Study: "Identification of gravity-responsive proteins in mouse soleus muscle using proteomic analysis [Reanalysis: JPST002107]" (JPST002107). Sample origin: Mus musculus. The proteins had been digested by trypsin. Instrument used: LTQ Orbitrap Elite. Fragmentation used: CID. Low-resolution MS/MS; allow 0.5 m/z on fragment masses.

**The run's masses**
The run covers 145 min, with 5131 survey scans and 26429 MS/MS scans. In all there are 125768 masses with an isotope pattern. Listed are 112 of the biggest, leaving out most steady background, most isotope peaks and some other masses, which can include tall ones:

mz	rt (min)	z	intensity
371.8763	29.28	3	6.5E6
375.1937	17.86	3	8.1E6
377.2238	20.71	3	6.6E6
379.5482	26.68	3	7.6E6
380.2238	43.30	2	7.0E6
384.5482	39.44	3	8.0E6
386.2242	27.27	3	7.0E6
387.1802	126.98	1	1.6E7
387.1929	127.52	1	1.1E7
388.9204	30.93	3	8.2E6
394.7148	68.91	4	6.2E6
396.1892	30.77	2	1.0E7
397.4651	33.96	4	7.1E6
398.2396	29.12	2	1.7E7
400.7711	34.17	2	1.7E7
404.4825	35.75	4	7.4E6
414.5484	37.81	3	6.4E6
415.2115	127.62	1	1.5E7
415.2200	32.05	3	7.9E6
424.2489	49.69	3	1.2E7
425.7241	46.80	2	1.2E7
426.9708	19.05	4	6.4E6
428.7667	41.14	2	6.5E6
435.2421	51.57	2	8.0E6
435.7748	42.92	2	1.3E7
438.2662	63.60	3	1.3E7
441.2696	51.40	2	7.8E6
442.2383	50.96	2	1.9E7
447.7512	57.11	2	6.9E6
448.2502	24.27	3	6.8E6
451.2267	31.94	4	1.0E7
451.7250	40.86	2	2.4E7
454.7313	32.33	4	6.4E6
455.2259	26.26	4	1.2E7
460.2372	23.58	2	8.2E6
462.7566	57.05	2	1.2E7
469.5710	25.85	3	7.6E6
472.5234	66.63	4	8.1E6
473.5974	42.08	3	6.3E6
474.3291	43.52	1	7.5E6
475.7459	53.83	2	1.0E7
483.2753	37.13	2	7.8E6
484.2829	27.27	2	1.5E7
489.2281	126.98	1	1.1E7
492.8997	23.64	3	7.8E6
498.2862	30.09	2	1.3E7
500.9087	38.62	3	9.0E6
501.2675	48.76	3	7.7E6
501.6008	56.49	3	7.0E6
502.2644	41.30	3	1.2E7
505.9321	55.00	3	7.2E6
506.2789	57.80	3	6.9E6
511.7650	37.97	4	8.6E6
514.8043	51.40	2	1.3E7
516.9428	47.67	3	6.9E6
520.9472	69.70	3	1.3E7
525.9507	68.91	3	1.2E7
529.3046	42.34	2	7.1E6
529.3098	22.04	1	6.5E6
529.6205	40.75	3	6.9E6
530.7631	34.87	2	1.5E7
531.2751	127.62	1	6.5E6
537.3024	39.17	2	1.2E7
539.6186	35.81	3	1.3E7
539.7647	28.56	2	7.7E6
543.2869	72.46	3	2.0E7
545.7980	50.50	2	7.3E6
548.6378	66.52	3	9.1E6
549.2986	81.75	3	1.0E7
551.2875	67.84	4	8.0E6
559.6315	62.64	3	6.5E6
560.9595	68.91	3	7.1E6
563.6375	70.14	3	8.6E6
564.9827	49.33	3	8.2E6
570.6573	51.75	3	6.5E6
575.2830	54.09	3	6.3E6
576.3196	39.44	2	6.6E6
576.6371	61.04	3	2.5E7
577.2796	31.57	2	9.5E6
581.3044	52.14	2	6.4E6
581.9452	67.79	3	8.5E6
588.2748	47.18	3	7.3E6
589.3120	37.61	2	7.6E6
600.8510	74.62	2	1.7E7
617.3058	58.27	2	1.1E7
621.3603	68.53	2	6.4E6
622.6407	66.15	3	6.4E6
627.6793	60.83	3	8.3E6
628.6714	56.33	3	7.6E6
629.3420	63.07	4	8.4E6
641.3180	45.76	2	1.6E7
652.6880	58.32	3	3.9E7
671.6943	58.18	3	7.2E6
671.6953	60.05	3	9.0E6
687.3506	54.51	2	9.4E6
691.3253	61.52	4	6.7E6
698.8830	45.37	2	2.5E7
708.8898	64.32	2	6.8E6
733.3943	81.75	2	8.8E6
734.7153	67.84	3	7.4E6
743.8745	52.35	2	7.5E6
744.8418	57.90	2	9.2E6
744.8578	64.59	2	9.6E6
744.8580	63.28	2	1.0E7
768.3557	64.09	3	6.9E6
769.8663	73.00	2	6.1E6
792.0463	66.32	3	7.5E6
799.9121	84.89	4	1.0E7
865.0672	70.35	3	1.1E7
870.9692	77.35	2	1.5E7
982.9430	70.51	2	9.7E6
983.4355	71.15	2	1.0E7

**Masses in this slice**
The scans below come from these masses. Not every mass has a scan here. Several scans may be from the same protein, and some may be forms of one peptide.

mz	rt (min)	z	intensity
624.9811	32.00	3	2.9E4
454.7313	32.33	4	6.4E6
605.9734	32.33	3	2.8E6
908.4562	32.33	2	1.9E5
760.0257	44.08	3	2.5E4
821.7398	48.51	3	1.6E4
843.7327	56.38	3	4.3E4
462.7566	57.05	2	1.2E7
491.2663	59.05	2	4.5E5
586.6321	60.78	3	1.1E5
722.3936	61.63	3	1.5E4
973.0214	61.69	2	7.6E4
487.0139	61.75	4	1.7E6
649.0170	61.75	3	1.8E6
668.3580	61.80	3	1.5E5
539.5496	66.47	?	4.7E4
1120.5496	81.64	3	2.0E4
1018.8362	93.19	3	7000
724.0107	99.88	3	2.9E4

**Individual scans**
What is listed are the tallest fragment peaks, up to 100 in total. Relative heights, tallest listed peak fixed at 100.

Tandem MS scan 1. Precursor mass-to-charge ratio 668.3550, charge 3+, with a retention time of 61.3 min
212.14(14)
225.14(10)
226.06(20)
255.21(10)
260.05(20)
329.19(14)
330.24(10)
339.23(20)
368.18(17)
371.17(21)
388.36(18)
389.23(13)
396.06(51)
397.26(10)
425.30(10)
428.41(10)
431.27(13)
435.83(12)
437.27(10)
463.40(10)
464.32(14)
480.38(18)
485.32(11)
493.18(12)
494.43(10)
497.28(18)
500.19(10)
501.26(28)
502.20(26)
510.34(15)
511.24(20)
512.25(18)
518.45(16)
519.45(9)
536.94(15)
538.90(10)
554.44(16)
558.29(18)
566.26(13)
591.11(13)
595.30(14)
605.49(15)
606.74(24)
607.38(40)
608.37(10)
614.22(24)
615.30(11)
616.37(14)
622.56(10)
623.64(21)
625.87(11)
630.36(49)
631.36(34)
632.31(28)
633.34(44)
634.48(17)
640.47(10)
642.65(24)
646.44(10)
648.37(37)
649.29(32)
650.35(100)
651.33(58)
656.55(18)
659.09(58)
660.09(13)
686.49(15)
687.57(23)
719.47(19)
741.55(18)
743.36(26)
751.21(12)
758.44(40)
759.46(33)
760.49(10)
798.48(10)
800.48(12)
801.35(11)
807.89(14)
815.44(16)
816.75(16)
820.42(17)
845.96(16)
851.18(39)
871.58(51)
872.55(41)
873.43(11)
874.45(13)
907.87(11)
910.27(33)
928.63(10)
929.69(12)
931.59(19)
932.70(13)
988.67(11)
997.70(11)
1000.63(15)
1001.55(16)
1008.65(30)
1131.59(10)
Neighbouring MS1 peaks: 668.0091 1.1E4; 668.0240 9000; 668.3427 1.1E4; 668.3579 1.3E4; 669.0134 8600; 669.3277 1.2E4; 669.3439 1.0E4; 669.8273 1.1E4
Matched peaks: 260.05 -> y2 +LK | 388.36 -> y3 +Q | 501.26 -> y4 +I | 630.36 -> y5 +E | 758.44 -> y6 +Q | 871.58 -> y7 +L | 1000.63 -> y8 +E | 1131.59 -> y9 +M | 566.26 -> y9^2 | 659.09 -> y10^2 +K[+58.0055] | 845.96 -> y13^2 +DEE | 910.27 -> y14^2 +K | 607.38 -> y14^3 | 623.64 -> b10^2 | 687.57 -> b11^2 +Q
Best candidate: ALKDEEK[+58.0055]MELQEIQLK
Match probability: 35%
Next best: ALK[+58.0055]DEEKMELQEIQLK (35%); other (30%)
Positional isomers that this scan does not fully resolve.

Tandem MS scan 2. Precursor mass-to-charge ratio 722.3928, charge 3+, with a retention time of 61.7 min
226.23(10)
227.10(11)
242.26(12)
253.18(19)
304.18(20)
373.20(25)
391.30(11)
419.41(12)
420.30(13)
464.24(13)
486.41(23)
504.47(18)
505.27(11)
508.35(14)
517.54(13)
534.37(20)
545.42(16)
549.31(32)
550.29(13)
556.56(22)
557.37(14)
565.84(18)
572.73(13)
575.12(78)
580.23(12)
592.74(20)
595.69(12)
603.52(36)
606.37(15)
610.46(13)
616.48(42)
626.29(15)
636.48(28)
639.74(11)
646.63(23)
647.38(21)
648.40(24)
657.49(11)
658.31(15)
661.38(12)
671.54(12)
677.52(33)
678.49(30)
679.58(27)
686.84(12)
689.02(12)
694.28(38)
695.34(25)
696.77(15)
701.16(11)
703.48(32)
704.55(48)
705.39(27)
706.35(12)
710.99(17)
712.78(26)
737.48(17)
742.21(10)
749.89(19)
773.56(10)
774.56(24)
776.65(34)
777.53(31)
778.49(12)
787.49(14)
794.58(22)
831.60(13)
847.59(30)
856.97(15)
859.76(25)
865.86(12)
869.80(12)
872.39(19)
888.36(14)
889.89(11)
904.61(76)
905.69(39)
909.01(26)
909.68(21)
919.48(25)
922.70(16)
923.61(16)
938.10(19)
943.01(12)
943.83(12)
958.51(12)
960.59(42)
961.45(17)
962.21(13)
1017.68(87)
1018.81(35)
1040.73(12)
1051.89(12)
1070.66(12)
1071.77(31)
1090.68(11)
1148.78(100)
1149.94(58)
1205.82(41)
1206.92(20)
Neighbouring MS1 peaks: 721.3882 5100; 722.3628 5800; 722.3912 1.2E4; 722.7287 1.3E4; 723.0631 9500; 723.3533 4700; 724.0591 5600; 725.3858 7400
Matched peaks: 419.41 -> y3 +SK[+57.0215]K | 534.37 -> y4 +D | 794.58 -> y6 +FI | 922.70 -> y7 +Q | 1205.82 -> y10 +PEG | 603.52 -> y10^2 | 774.56 -> y14^2 | 831.60 -> y15^2 +N | 888.36 -> y16^2 +L | 391.30 -> b3 +YKV | 504.47 -> b4 +L | 776.65 -> b7 +NAS | 847.59 -> b8 +A | 960.59 -> b9 +I | 486.41 -> b4-18 | 671.54 -> b6-18 | 677.52 -> b13-18^2 | 961.45 -> b9 isotope | 1206.92 -> y10 isotope
Best candidate: YKVLNASAIPEGQFIDSK[+57.0215]K
Match probability: 60%
Next best: YKVLNASAIPEGQFIDSKK[+57.0215] (5%); other (35%)
Positional isomers that this scan does not fully resolve.

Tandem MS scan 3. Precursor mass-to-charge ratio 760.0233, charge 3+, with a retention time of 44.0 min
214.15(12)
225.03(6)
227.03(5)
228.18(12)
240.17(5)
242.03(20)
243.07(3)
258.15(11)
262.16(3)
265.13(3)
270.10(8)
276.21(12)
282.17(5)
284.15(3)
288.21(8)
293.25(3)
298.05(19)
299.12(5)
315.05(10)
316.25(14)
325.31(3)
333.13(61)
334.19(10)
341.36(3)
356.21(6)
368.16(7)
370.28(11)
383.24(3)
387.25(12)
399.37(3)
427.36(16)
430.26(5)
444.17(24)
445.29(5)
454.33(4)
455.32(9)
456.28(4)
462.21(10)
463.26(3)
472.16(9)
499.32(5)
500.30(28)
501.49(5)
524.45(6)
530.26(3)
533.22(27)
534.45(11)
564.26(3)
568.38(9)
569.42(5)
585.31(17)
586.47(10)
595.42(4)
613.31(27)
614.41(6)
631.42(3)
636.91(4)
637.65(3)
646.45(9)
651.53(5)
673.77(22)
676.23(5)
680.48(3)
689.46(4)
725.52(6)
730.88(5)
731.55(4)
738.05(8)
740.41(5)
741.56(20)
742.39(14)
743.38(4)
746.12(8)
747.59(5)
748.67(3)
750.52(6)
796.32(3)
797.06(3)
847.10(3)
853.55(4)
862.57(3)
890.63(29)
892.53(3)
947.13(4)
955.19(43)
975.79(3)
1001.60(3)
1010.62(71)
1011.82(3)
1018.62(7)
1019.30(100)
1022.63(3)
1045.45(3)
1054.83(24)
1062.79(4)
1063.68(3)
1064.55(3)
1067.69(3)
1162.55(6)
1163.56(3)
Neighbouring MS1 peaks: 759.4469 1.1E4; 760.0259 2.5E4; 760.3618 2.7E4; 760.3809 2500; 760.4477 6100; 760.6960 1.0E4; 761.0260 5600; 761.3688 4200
Matched peaks: 276.21 -> y2 +EK | 847.10 -> y14^2 | 890.63 -> y15^2 +S | 955.19 -> y16^2 +E | 1019.30 -> y17^2 +Q | 1054.83 -> y18^2 +A | 242.03 -> b2 +[+57.0215]-LA | 370.28 -> b3 +Q | 499.32 -> b4 +E | 258.15 -> y2-18 | 568.38 -> b5-18 | 214.15 -> a2 | 673.77 -> y11^2 or y17-18^3
Best candidate: [+57.0215]-LAQESTMDVENDKQQLDEK
Match probability: 90%

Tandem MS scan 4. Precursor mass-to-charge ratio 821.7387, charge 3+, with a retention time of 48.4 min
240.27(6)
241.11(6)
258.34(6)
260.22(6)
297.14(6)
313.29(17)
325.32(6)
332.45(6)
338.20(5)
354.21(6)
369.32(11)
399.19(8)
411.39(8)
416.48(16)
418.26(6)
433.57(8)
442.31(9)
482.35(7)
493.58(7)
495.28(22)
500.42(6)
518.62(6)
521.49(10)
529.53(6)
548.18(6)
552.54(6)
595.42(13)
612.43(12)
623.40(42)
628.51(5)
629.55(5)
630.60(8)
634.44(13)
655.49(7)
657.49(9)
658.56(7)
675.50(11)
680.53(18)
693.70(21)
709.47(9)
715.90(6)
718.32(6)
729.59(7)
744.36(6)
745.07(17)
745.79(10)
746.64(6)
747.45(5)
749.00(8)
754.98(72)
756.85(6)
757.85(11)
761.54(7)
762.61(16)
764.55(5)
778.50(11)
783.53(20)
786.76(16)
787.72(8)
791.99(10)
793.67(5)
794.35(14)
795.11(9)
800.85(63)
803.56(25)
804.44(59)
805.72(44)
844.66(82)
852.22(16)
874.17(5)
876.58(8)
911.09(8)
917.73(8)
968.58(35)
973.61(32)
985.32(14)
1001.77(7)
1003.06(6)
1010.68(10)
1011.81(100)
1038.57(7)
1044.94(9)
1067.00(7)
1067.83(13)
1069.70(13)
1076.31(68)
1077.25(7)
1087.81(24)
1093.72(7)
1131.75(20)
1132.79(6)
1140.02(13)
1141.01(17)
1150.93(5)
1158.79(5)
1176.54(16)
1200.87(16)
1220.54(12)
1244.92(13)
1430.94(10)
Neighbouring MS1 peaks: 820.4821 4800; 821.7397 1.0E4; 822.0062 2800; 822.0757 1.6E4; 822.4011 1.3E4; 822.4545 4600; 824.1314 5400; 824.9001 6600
Matched peaks: 260.22 -> y2 +LK | 680.53 -> y11^2 | 745.07 -> y12^2 +E | 794.35 -> y13^2 +V | 852.22 -> y14^2 +D | 917.73 -> y15^2 +M | 1011.81 -> y17^2 +ST | 1076.31 -> y18^2 +E | 1140.02 -> y19^2 +Q | 313.29 -> b3 +LAQ | 442.31 -> b4 +E | 761.54 -> b7 +STM | 973.61 -> b17^2 | 1038.57 -> b18^2 +E | 744.36 -> b7-17 | 612.43 -> b6-18 or y15^3
Best candidate: LAQESTMDVEN[+0.9840]DKQQLDEKLK
Match probability: 45%
Next best: LAQESTMDVENDKQQ[+0.9840]LDEKLK (30%); LAQESTMDVENDKQ[+0.9840]QLDEKLK (10%); other (15%)
Positional isomers that this scan does not fully resolve.

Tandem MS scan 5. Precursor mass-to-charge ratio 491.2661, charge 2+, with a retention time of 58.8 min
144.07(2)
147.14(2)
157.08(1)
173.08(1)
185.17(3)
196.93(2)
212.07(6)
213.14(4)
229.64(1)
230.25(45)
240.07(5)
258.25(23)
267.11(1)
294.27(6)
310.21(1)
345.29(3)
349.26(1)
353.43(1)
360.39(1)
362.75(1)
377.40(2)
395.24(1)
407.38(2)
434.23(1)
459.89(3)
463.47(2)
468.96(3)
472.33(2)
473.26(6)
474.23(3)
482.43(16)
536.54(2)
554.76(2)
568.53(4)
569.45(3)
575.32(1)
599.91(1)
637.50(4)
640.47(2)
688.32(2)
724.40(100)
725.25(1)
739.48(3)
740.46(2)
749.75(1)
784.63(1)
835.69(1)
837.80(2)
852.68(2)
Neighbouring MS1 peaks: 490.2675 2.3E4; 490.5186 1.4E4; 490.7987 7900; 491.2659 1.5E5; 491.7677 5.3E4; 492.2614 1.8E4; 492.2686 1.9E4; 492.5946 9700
Matched peaks: 294.27 -> y2 +FK | 536.54 -> y4 +EL | 637.50 -> y5 +T | 724.40 -> y6 +S | 258.25 -> b2 +[+57.0215]-SL | 345.29 -> b3 +S | 688.32 -> b6 +TEL | 240.07 -> b2-18 | 230.25 -> a2 | 482.43 -> parent-18^2 | 725.25 -> y6 isotope
Best candidate: [+57.0215]-SLSTELFK
Match probability: 45%
Next best: [+57.0215]-SLSTEIFK (45%); other (10%)
Mass alone cannot separate the I and L versions.

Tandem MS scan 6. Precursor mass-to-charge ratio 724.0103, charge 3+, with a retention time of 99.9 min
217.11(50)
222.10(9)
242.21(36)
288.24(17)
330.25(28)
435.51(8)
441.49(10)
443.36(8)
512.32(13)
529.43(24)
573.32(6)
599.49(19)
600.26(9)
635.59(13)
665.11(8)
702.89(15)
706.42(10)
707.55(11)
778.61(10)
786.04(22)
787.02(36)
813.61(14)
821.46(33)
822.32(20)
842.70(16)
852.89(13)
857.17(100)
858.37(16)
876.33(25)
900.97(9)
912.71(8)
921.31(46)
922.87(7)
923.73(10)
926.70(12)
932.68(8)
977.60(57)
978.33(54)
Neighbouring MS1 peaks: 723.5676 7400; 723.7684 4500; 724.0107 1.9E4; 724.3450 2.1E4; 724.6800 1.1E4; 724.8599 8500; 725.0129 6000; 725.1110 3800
Matched peaks: 599.49 -> y5 | 665.11 -> y12^2 | 786.04 -> y14^2 +LE | 821.46 -> y15^2 +A | 857.17 -> y16^2 +A | 921.31 -> y17^2 +Q | 977.60 -> y18^2 +L | 217.11 -> b2 +SE | 330.25 -> b3 +L | 529.43 -> b5 +QA | 842.70 -> b8 +ALE | 512.32 -> b5-17
Best candidate: SELQAALEEAEASLEHEEGK
Match probability: 90%

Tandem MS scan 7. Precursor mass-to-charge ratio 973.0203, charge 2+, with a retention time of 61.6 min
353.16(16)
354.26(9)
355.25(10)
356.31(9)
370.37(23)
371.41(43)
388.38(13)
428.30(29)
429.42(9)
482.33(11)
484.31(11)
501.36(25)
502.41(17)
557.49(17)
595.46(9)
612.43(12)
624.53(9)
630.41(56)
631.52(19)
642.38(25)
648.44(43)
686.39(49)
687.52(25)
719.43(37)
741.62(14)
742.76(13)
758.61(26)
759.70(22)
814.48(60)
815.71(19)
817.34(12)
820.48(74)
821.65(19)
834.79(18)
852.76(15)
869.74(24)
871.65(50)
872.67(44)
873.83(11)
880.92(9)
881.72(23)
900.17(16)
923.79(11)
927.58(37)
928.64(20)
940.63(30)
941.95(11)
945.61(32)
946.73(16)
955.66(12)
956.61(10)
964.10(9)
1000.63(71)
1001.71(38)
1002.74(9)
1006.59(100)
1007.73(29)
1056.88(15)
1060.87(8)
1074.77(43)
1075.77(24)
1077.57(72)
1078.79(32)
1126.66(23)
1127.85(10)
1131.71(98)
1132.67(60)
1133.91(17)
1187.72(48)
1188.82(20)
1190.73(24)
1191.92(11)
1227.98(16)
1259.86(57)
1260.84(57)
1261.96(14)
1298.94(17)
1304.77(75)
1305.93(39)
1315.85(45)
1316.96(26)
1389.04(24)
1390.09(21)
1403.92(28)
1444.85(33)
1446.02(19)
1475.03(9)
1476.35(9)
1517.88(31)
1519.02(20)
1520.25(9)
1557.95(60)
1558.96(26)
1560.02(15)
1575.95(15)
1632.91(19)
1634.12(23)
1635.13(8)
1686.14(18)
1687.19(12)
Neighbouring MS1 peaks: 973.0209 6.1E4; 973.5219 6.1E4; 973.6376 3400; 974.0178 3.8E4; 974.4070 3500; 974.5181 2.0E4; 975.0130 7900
Matched peaks: 388.38 -> y3 +QLK | 501.36 -> y4 +I | 630.41 -> y5 +E | 758.61 -> y6 +Q | 871.65 -> y7 +L | 1000.63 -> y8 +E | 1131.71 -> y9 +M | 1259.86 -> y10 +K | 1389.04 -> y11 +E | 1517.88 -> y12 +E | 1632.91 -> y13 +D | 428.30 -> b4 | 557.49 -> b5 +E | 686.39 -> b6 +E | 814.48 -> b7 +K | 945.61 -> b8 +M | 1074.77 -> b9 +E | 1187.72 -> b10 +L | 1315.85 -> b11 +Q | 1444.85 -> b12 +E | 1557.95 -> b13 +I | 1686.14 -> b14 +Q | 370.37 -> y3-18 | 612.43 -> y5-18 | 741.62 -> y6-17 | 927.58 -> b8-18 | 964.10 -> parent-18^2 | 429.42 -> b4 isotope | 631.52 -> y5 isotope | 687.52 -> b6 isotope | 928.64 -> b8-18 isotope | 946.73 -> b8 isotope | 1001.71 -> y8 isotope | 1075.77 -> b9 isotope | 1132.67 -> y9 isotope | 1188.82 -> b10 isotope | 1260.84 -> y10 isotope | 1316.96 -> b11 isotope | 1390.09 -> y11 isotope | 1446.02 -> b12 isotope | 1519.02 -> y12 isotope | 1558.96 -> b13 isotope | 1687.19 -> b14 isotope
Best candidate: ALKDEEKMELQEIQLK
Match probability: 99%

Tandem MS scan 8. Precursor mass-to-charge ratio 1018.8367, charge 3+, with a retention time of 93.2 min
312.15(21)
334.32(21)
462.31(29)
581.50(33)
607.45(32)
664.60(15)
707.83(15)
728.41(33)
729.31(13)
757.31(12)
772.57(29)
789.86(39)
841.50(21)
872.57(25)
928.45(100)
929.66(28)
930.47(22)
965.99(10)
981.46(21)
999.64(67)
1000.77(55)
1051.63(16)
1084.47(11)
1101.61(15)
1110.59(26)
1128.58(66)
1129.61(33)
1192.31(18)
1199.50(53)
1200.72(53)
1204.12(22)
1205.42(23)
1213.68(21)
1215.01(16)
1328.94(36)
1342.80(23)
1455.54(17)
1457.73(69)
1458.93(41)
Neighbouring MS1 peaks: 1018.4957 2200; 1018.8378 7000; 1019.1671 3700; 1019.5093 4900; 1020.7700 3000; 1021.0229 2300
Matched peaks: 462.31 -> y4 | 728.41 -> y6 +EH | 841.50 -> y7 +L | 928.45 -> y8 +S | 999.64 -> y9 +A | 1128.58 -> y10 +E | 1199.50 -> y11 +A | 1457.73 -> y13 +EE | 1342.80 -> y24^2 | 1213.68 -> b10 | 607.45 -> b10^2 | 981.46 -> y9-18 | 1110.59 -> y10-18 | 1000.77 -> y9 isotope | 1129.61 -> y10 isotope | 1458.93 -> y13 isotope
Best candidate: KQIEQEKSELQAALEEAEASLEHEEGK picked at isotope +1
Match probability: 80%
Next best: other (20%)

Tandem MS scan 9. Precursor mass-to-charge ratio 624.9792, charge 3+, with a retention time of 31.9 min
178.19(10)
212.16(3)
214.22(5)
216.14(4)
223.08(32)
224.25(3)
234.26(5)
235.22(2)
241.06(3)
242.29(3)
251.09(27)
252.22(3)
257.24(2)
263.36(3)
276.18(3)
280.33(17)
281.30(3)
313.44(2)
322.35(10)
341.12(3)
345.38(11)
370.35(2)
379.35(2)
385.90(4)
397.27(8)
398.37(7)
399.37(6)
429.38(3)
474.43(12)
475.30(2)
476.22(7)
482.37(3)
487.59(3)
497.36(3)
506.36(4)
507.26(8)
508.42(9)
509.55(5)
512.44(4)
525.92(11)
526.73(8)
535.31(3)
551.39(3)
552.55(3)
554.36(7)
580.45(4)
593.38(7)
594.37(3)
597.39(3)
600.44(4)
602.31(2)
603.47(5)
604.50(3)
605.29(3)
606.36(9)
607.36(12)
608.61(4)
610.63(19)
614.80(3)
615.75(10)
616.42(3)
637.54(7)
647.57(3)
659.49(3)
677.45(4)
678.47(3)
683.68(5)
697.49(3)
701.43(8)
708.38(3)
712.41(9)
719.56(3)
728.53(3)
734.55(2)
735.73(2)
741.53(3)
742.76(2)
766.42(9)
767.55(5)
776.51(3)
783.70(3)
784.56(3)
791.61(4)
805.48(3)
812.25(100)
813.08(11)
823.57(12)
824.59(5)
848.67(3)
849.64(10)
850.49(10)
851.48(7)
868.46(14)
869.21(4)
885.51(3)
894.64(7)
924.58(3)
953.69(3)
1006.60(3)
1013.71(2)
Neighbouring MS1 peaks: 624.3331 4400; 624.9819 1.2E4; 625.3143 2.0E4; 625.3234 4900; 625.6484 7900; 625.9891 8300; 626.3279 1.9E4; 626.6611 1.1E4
Matched peaks: 345.38 -> y3 +VAR | 474.43 -> y4 +E | 603.47 -> y5 +E | 766.42 -> y6 +Y | 894.64 -> y7 +K | 525.92 -> y8^2 +R | 812.25 -> y13^2 | 868.46 -> y14^2 +I | 322.35 -> b3 +HIA | 508.42 -> b4 +E[+57.0215] | 637.54 -> b5 +E | 708.38 -> b6 +A | 823.57 -> b7 +D | 475.30 -> y4 isotope | 824.59 -> b7 isotope
Best candidate: HIAE[+57.0215]EADRKYEEVAR
Match probability: 70%
Next best: HIAEEADRKYE[+57.0215]EVAR (5%); HIAEEAD[+57.0215]RKYEEVAR (5%); other (20%)
Positional isomers that this scan does not fully resolve.

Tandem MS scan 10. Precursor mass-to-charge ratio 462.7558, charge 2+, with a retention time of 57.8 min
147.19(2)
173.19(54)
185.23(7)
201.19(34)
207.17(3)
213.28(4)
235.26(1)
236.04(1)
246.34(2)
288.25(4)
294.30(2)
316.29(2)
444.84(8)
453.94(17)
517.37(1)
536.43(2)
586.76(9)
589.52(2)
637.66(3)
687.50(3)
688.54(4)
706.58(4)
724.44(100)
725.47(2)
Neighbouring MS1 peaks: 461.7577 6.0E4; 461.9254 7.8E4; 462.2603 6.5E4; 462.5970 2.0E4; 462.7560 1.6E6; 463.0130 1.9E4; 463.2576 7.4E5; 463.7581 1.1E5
Matched peaks: 147.19 -> y1 +K | 294.30 -> y2 +F | 724.44 -> y6 | 201.19 -> b2 +SL | 288.25 -> b3 +S | 706.58 -> y6-18 | 173.19 -> a2 | 453.94 -> parent-18^2 | 725.47 -> y6 isotope
Best candidate: SLSTELFK
Match probability: 50%
Next best: SLSTEIFK (50%)
Mass alone cannot separate the I and L versions.

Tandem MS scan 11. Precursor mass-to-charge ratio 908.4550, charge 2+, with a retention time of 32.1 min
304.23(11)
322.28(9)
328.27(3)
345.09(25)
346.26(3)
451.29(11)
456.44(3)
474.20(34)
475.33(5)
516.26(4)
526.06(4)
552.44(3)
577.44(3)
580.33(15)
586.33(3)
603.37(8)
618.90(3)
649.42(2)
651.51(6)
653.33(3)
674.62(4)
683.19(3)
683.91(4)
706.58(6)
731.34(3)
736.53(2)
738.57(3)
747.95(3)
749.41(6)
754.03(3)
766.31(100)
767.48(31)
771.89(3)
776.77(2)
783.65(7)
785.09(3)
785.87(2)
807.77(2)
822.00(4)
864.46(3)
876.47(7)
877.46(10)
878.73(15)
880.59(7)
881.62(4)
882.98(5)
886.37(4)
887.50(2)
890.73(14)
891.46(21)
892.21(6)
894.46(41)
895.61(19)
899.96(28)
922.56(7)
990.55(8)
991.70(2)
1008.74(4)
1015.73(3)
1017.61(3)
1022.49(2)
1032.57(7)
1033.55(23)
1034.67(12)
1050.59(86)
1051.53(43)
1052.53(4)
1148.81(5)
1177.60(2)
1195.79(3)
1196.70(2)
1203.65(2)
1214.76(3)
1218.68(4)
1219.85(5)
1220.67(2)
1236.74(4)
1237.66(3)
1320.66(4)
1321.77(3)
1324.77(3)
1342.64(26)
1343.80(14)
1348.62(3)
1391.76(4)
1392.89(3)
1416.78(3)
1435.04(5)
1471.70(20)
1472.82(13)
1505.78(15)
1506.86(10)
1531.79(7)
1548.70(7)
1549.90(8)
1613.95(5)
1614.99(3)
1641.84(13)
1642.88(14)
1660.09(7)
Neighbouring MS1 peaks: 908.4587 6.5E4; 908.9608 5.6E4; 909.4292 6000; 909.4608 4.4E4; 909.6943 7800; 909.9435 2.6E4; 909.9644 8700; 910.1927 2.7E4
Matched peaks: 345.09 -> y3 +VAR | 474.20 -> y4 +E | 603.37 -> y5 +E | 894.46 -> y7 +KY | 1050.59 -> y8 +R | 1236.74 -> y10 +AD | 618.90 -> y10^2 | 747.95 -> y12^2 +EE | 322.28 -> b3 +HIA | 451.29 -> b4 +E | 580.33 -> b5 +E | 922.56 -> b8 +ADR | 1342.64 -> b11 +KYE | 1471.70 -> b12 +E | 1641.84 -> b14 +VA | 328.27 -> y3-17 | 586.33 -> y5-17 | 876.47 -> y7-18 | 877.46 -> y7-17 | 1218.68 -> y10-18 | 1348.62 -> y11-17 | 1548.70 -> y13-17 | 304.23 -> b3-18 | 766.31 -> b7 or y6 | 1033.55 -> b9-17 or y8-17 | 475.33 -> y4 isotope | 895.61 -> y7 isotope | 1051.53 -> y8 isotope | 1237.66 -> y10 isotope | 1343.80 -> b11 isotope | 1472.82 -> b12 isotope | 1549.90 -> y13-17 isotope | 1642.88 -> b14 isotope
Best candidate: HIAEEADRKYEEVAR
Match probability: 99%

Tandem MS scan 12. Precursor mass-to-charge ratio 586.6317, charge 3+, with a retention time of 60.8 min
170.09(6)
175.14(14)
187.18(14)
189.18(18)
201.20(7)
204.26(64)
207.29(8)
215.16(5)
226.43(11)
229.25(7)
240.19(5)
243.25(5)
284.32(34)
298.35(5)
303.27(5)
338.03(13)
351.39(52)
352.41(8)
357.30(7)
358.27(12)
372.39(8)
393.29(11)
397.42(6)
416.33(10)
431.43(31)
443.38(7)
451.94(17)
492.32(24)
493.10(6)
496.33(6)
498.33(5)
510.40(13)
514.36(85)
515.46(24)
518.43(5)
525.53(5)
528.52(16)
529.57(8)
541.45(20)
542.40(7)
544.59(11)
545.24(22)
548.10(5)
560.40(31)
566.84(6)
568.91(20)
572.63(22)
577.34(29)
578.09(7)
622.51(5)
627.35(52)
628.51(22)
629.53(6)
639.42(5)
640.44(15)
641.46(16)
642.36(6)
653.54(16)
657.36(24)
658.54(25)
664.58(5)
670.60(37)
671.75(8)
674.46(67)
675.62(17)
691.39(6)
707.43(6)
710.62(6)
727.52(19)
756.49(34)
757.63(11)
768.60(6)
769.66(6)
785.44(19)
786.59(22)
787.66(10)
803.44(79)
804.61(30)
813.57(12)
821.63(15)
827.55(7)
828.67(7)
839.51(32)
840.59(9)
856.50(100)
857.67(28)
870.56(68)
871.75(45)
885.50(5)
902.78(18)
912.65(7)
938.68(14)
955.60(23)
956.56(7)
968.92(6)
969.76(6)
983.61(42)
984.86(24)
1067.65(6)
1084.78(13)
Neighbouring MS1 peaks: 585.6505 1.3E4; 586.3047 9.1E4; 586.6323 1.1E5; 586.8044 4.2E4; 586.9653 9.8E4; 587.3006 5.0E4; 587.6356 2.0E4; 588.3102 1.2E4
Matched peaks: 175.14 -> y1 +R | 303.27 -> y2 +K | 431.43 -> y3 +Q | 560.40 -> y4 +E | 674.46 -> y5 +N | 803.44 -> y6 +E | 451.94 -> y7^2 +V | 541.45 -> b4 | 727.52 -> b6 +EG | 856.50 -> b7 +E | 955.60 -> b8 +V | 664.58 -> b11^2 +ENE | 785.44 -> y6-18 | 885.50 -> y7-17 | 675.62 -> y5 isotope | 804.61 -> y6 isotope | 857.67 -> b7 isotope | 956.56 -> b8 isotope
Best candidate: [+43.0058]-VRELEGEVENEQKR
Match probability: 60%
Next best: other (40%)

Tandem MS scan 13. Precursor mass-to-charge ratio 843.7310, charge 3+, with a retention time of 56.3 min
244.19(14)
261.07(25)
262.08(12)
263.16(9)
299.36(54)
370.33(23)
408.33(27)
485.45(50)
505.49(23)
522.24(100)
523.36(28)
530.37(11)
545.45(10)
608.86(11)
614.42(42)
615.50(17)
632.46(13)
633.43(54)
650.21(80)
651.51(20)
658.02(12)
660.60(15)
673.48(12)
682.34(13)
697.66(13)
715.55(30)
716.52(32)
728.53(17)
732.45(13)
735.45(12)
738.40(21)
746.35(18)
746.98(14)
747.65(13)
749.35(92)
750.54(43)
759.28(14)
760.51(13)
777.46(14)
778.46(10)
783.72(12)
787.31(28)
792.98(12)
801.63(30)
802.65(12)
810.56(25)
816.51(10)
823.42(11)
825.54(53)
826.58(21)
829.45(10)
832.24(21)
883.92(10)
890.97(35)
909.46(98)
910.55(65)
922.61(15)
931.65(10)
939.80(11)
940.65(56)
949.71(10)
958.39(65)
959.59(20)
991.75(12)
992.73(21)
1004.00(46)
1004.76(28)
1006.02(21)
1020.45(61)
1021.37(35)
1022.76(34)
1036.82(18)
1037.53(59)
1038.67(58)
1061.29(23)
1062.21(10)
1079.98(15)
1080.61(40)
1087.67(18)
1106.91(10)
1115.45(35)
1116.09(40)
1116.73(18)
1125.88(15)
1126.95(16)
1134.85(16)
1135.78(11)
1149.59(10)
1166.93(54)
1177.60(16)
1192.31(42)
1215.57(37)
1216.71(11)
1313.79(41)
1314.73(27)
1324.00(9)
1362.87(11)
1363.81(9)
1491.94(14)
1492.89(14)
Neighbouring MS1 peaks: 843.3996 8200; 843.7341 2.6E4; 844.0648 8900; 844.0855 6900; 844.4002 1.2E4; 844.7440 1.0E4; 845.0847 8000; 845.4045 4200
Matched peaks: 261.07 -> y2 +NK | 408.33 -> y3 +F | 522.24 -> y4 +N | 650.21 -> y5 +Q | 749.35 -> y6 +V | 909.46 -> y7 +C[+57.0215] | 1037.53 -> y8 +Q | 1313.79 -> y10 +FE | 1022.76 -> y16^2 | 1079.98 -> y17^2 +D | 1115.45 -> y18^2 +A | 299.36 -> b3 +LGK | 370.33 -> b4 +A | 485.45 -> b5 +D | 614.42 -> b6 +E | 715.55 -> b7 +T | 1087.67 -> b10 +KDE | 1215.57 -> b11 +Q | 1362.87 -> b12 +F | 1491.94 -> b13 +E | 746.35 -> b13^2 | 810.56 -> b14^2 +Q | 1004.00 -> b17^2 +C[+57.0215]VQ | 1061.29 -> b18^2 +N | 1134.85 -> b19^2 +F | 244.19 -> y2-17 | 732.45 -> y6-17 | 1149.59 -> y9-17 | 825.54 -> b8-18 | 801.63 -> b14-18^2 | 958.39 -> b9 or y15^2 | 523.36 -> y4 isotope | 615.50 -> b6 isotope | 750.54 -> y6 isotope | 826.58 -> b8-18 isotope | 910.55 -> y7 isotope | 1216.71 -> b11 isotope | 1314.73 -> y10 isotope | 1363.81 -> b12 isotope | 1492.89 -> b13 isotope
Best candidate: LGKADETKDEQFEQC[+57.0215]VQNFNK picked at isotope +1
Match probability: 45%
Next best: LGKADETKDEQ[+0.9840]FEQC[+57.0215]VQNFNK (35%); other (20%)
Deamidation and a 13C precursor both add about 1 Da.

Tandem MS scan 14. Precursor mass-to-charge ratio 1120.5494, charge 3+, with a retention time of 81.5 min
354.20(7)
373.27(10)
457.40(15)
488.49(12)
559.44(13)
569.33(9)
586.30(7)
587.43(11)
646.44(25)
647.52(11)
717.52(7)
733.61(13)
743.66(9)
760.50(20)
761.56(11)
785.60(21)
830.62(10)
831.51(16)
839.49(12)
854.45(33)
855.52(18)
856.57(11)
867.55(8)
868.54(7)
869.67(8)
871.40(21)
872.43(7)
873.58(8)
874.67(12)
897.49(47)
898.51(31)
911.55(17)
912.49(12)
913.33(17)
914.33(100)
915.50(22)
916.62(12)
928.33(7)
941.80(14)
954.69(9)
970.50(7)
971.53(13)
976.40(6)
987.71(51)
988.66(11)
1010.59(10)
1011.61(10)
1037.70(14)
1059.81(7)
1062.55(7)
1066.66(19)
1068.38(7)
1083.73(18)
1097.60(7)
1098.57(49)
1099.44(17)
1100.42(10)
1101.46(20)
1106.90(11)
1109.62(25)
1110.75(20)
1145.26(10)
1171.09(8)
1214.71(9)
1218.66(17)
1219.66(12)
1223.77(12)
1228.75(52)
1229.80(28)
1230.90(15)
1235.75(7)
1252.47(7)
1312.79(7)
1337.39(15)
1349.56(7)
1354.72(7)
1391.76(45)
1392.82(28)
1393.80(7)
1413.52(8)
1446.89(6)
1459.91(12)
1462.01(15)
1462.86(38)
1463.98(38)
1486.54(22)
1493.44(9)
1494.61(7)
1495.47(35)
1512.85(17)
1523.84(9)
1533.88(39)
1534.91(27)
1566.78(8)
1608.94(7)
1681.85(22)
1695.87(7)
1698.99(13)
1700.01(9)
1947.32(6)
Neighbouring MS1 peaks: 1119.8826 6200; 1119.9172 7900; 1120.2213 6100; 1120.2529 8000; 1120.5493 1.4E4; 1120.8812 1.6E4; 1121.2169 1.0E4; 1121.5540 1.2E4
Matched peaks: 373.27 -> y3 +LLK | 488.49 -> y4 +D | 559.44 -> y5 +A | 646.44 -> y6 +S | 760.50 -> y7 +N | 873.58 -> y8 +L | 987.71 -> y9 +N | 1228.75 -> y11 +LQ | 1391.76 -> y12 +Y | 1462.86 -> y13 +A | 1533.88 -> y14 +A | 831.51 -> y15^2 +K | 1223.77 -> y23^2 | 457.40 -> b3 +[+43.0058]-QRE | 586.30 -> b4 +E | 1413.52 -> b12 | 1512.85 -> b13 +V | 1066.66 -> b19^2 | 867.55 -> b23^3 | 970.50 -> y9-17 | 1097.60 -> y10-18 | 1214.71 -> y23-18^2 | 569.33 -> b4-17 | 897.49 -> b7-17 | 1566.78 -> b14-17 | 914.33 -> b16^2 or b7 | 1098.57 -> a9 or y10-17 | 647.52 -> y6 isotope | 761.56 -> y7 isotope | 898.51 -> b7-17 isotope | 988.66 -> y9 isotope | 1229.80 -> y11 isotope | 1392.82 -> y12 isotope | 1463.98 -> y13 isotope | 1534.91 -> y14 isotope
Best candidate: [+43.0058]-QREEQAEPDGTEVADKAAYLQNLNSADLLK
Match probability: 70%
Next best: other (30%)

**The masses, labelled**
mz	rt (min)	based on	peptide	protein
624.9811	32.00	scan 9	HIAE[+57.0215]EADRKYEEVAR (uncertain)	Tpm3, if the peptide is right
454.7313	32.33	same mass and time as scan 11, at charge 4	HIAEEADRKYEEVAR	Tpm3
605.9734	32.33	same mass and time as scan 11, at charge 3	HIAEEADRKYEEVAR	Tpm3
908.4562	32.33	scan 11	HIAEEADRKYEEVAR	Tpm3
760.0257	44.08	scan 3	[+57.0215]-LAQESTMDVENDKQQLDEK	Myh1
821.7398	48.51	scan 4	LAQESTMDVEN[+0.9840]DKQQLDEKLK (site uncertain)	Myh1
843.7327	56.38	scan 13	LGKADETKDEQFEQC[+57.0215]VQNFNK picked at isotope +1 (only a guess)	Bin1, if the peptide is right
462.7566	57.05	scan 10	SLSTELFK (I or L uncertain)	Myh1 (or a close relative)
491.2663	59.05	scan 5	[+57.0215]-SLSTELFK (I or L uncertain)	Myh1 (or a close relative)
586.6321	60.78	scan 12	[+43.0058]-VRELEGEVENEQKR (uncertain)	Myh1 (or a close relative), if the peptide is right
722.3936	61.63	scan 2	YKVLNASAIPEGQFIDSK[+57.0215]K (uncertain)	Myh1 (or a close relative), if the peptide is right
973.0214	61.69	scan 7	ALKDEEKMELQEIQLK	Tpm3
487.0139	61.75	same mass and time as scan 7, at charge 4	ALKDEEKMELQEIQLK	Tpm3
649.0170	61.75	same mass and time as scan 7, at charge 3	ALKDEEKMELQEIQLK	Tpm3
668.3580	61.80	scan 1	ALKDEEK[+58.0055]MELQEIQLK (only a guess)	Tpm3, if the peptide is right
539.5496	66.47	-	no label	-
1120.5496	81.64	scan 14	[+43.0058]-QREEQAEPDGTEVADKAAYLQNLNSADLLK (uncertain)	Myh1, if the peptide is right
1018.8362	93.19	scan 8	KQIEQEKSELQAALEEAEASLEHEEGK picked at isotope +1 (uncertain)	Myh1, if the peptide is right
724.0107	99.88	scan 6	SELQAALEEAEASLEHEEGK	Myh1

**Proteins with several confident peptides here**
- Scans 3, 4, 5, 6 and 10: 4 peptides of Myosin-1 (Myh1, Q5SX40). These scans cover residues 1068-1088, 1483-1490 and 1545-1564 of its 1942 residues. 1 of the peptides could also come from a close relative. Scans 2, 8, 12 and 14 may belong here too.
- Scans 7 and 11: 2 peptides of Tropomyosin alpha-3 chain (Tpm3, P21107). These scans cover residues 135-150 and 154-168 of its 285 residues. Scans 1 and 9 may belong here too.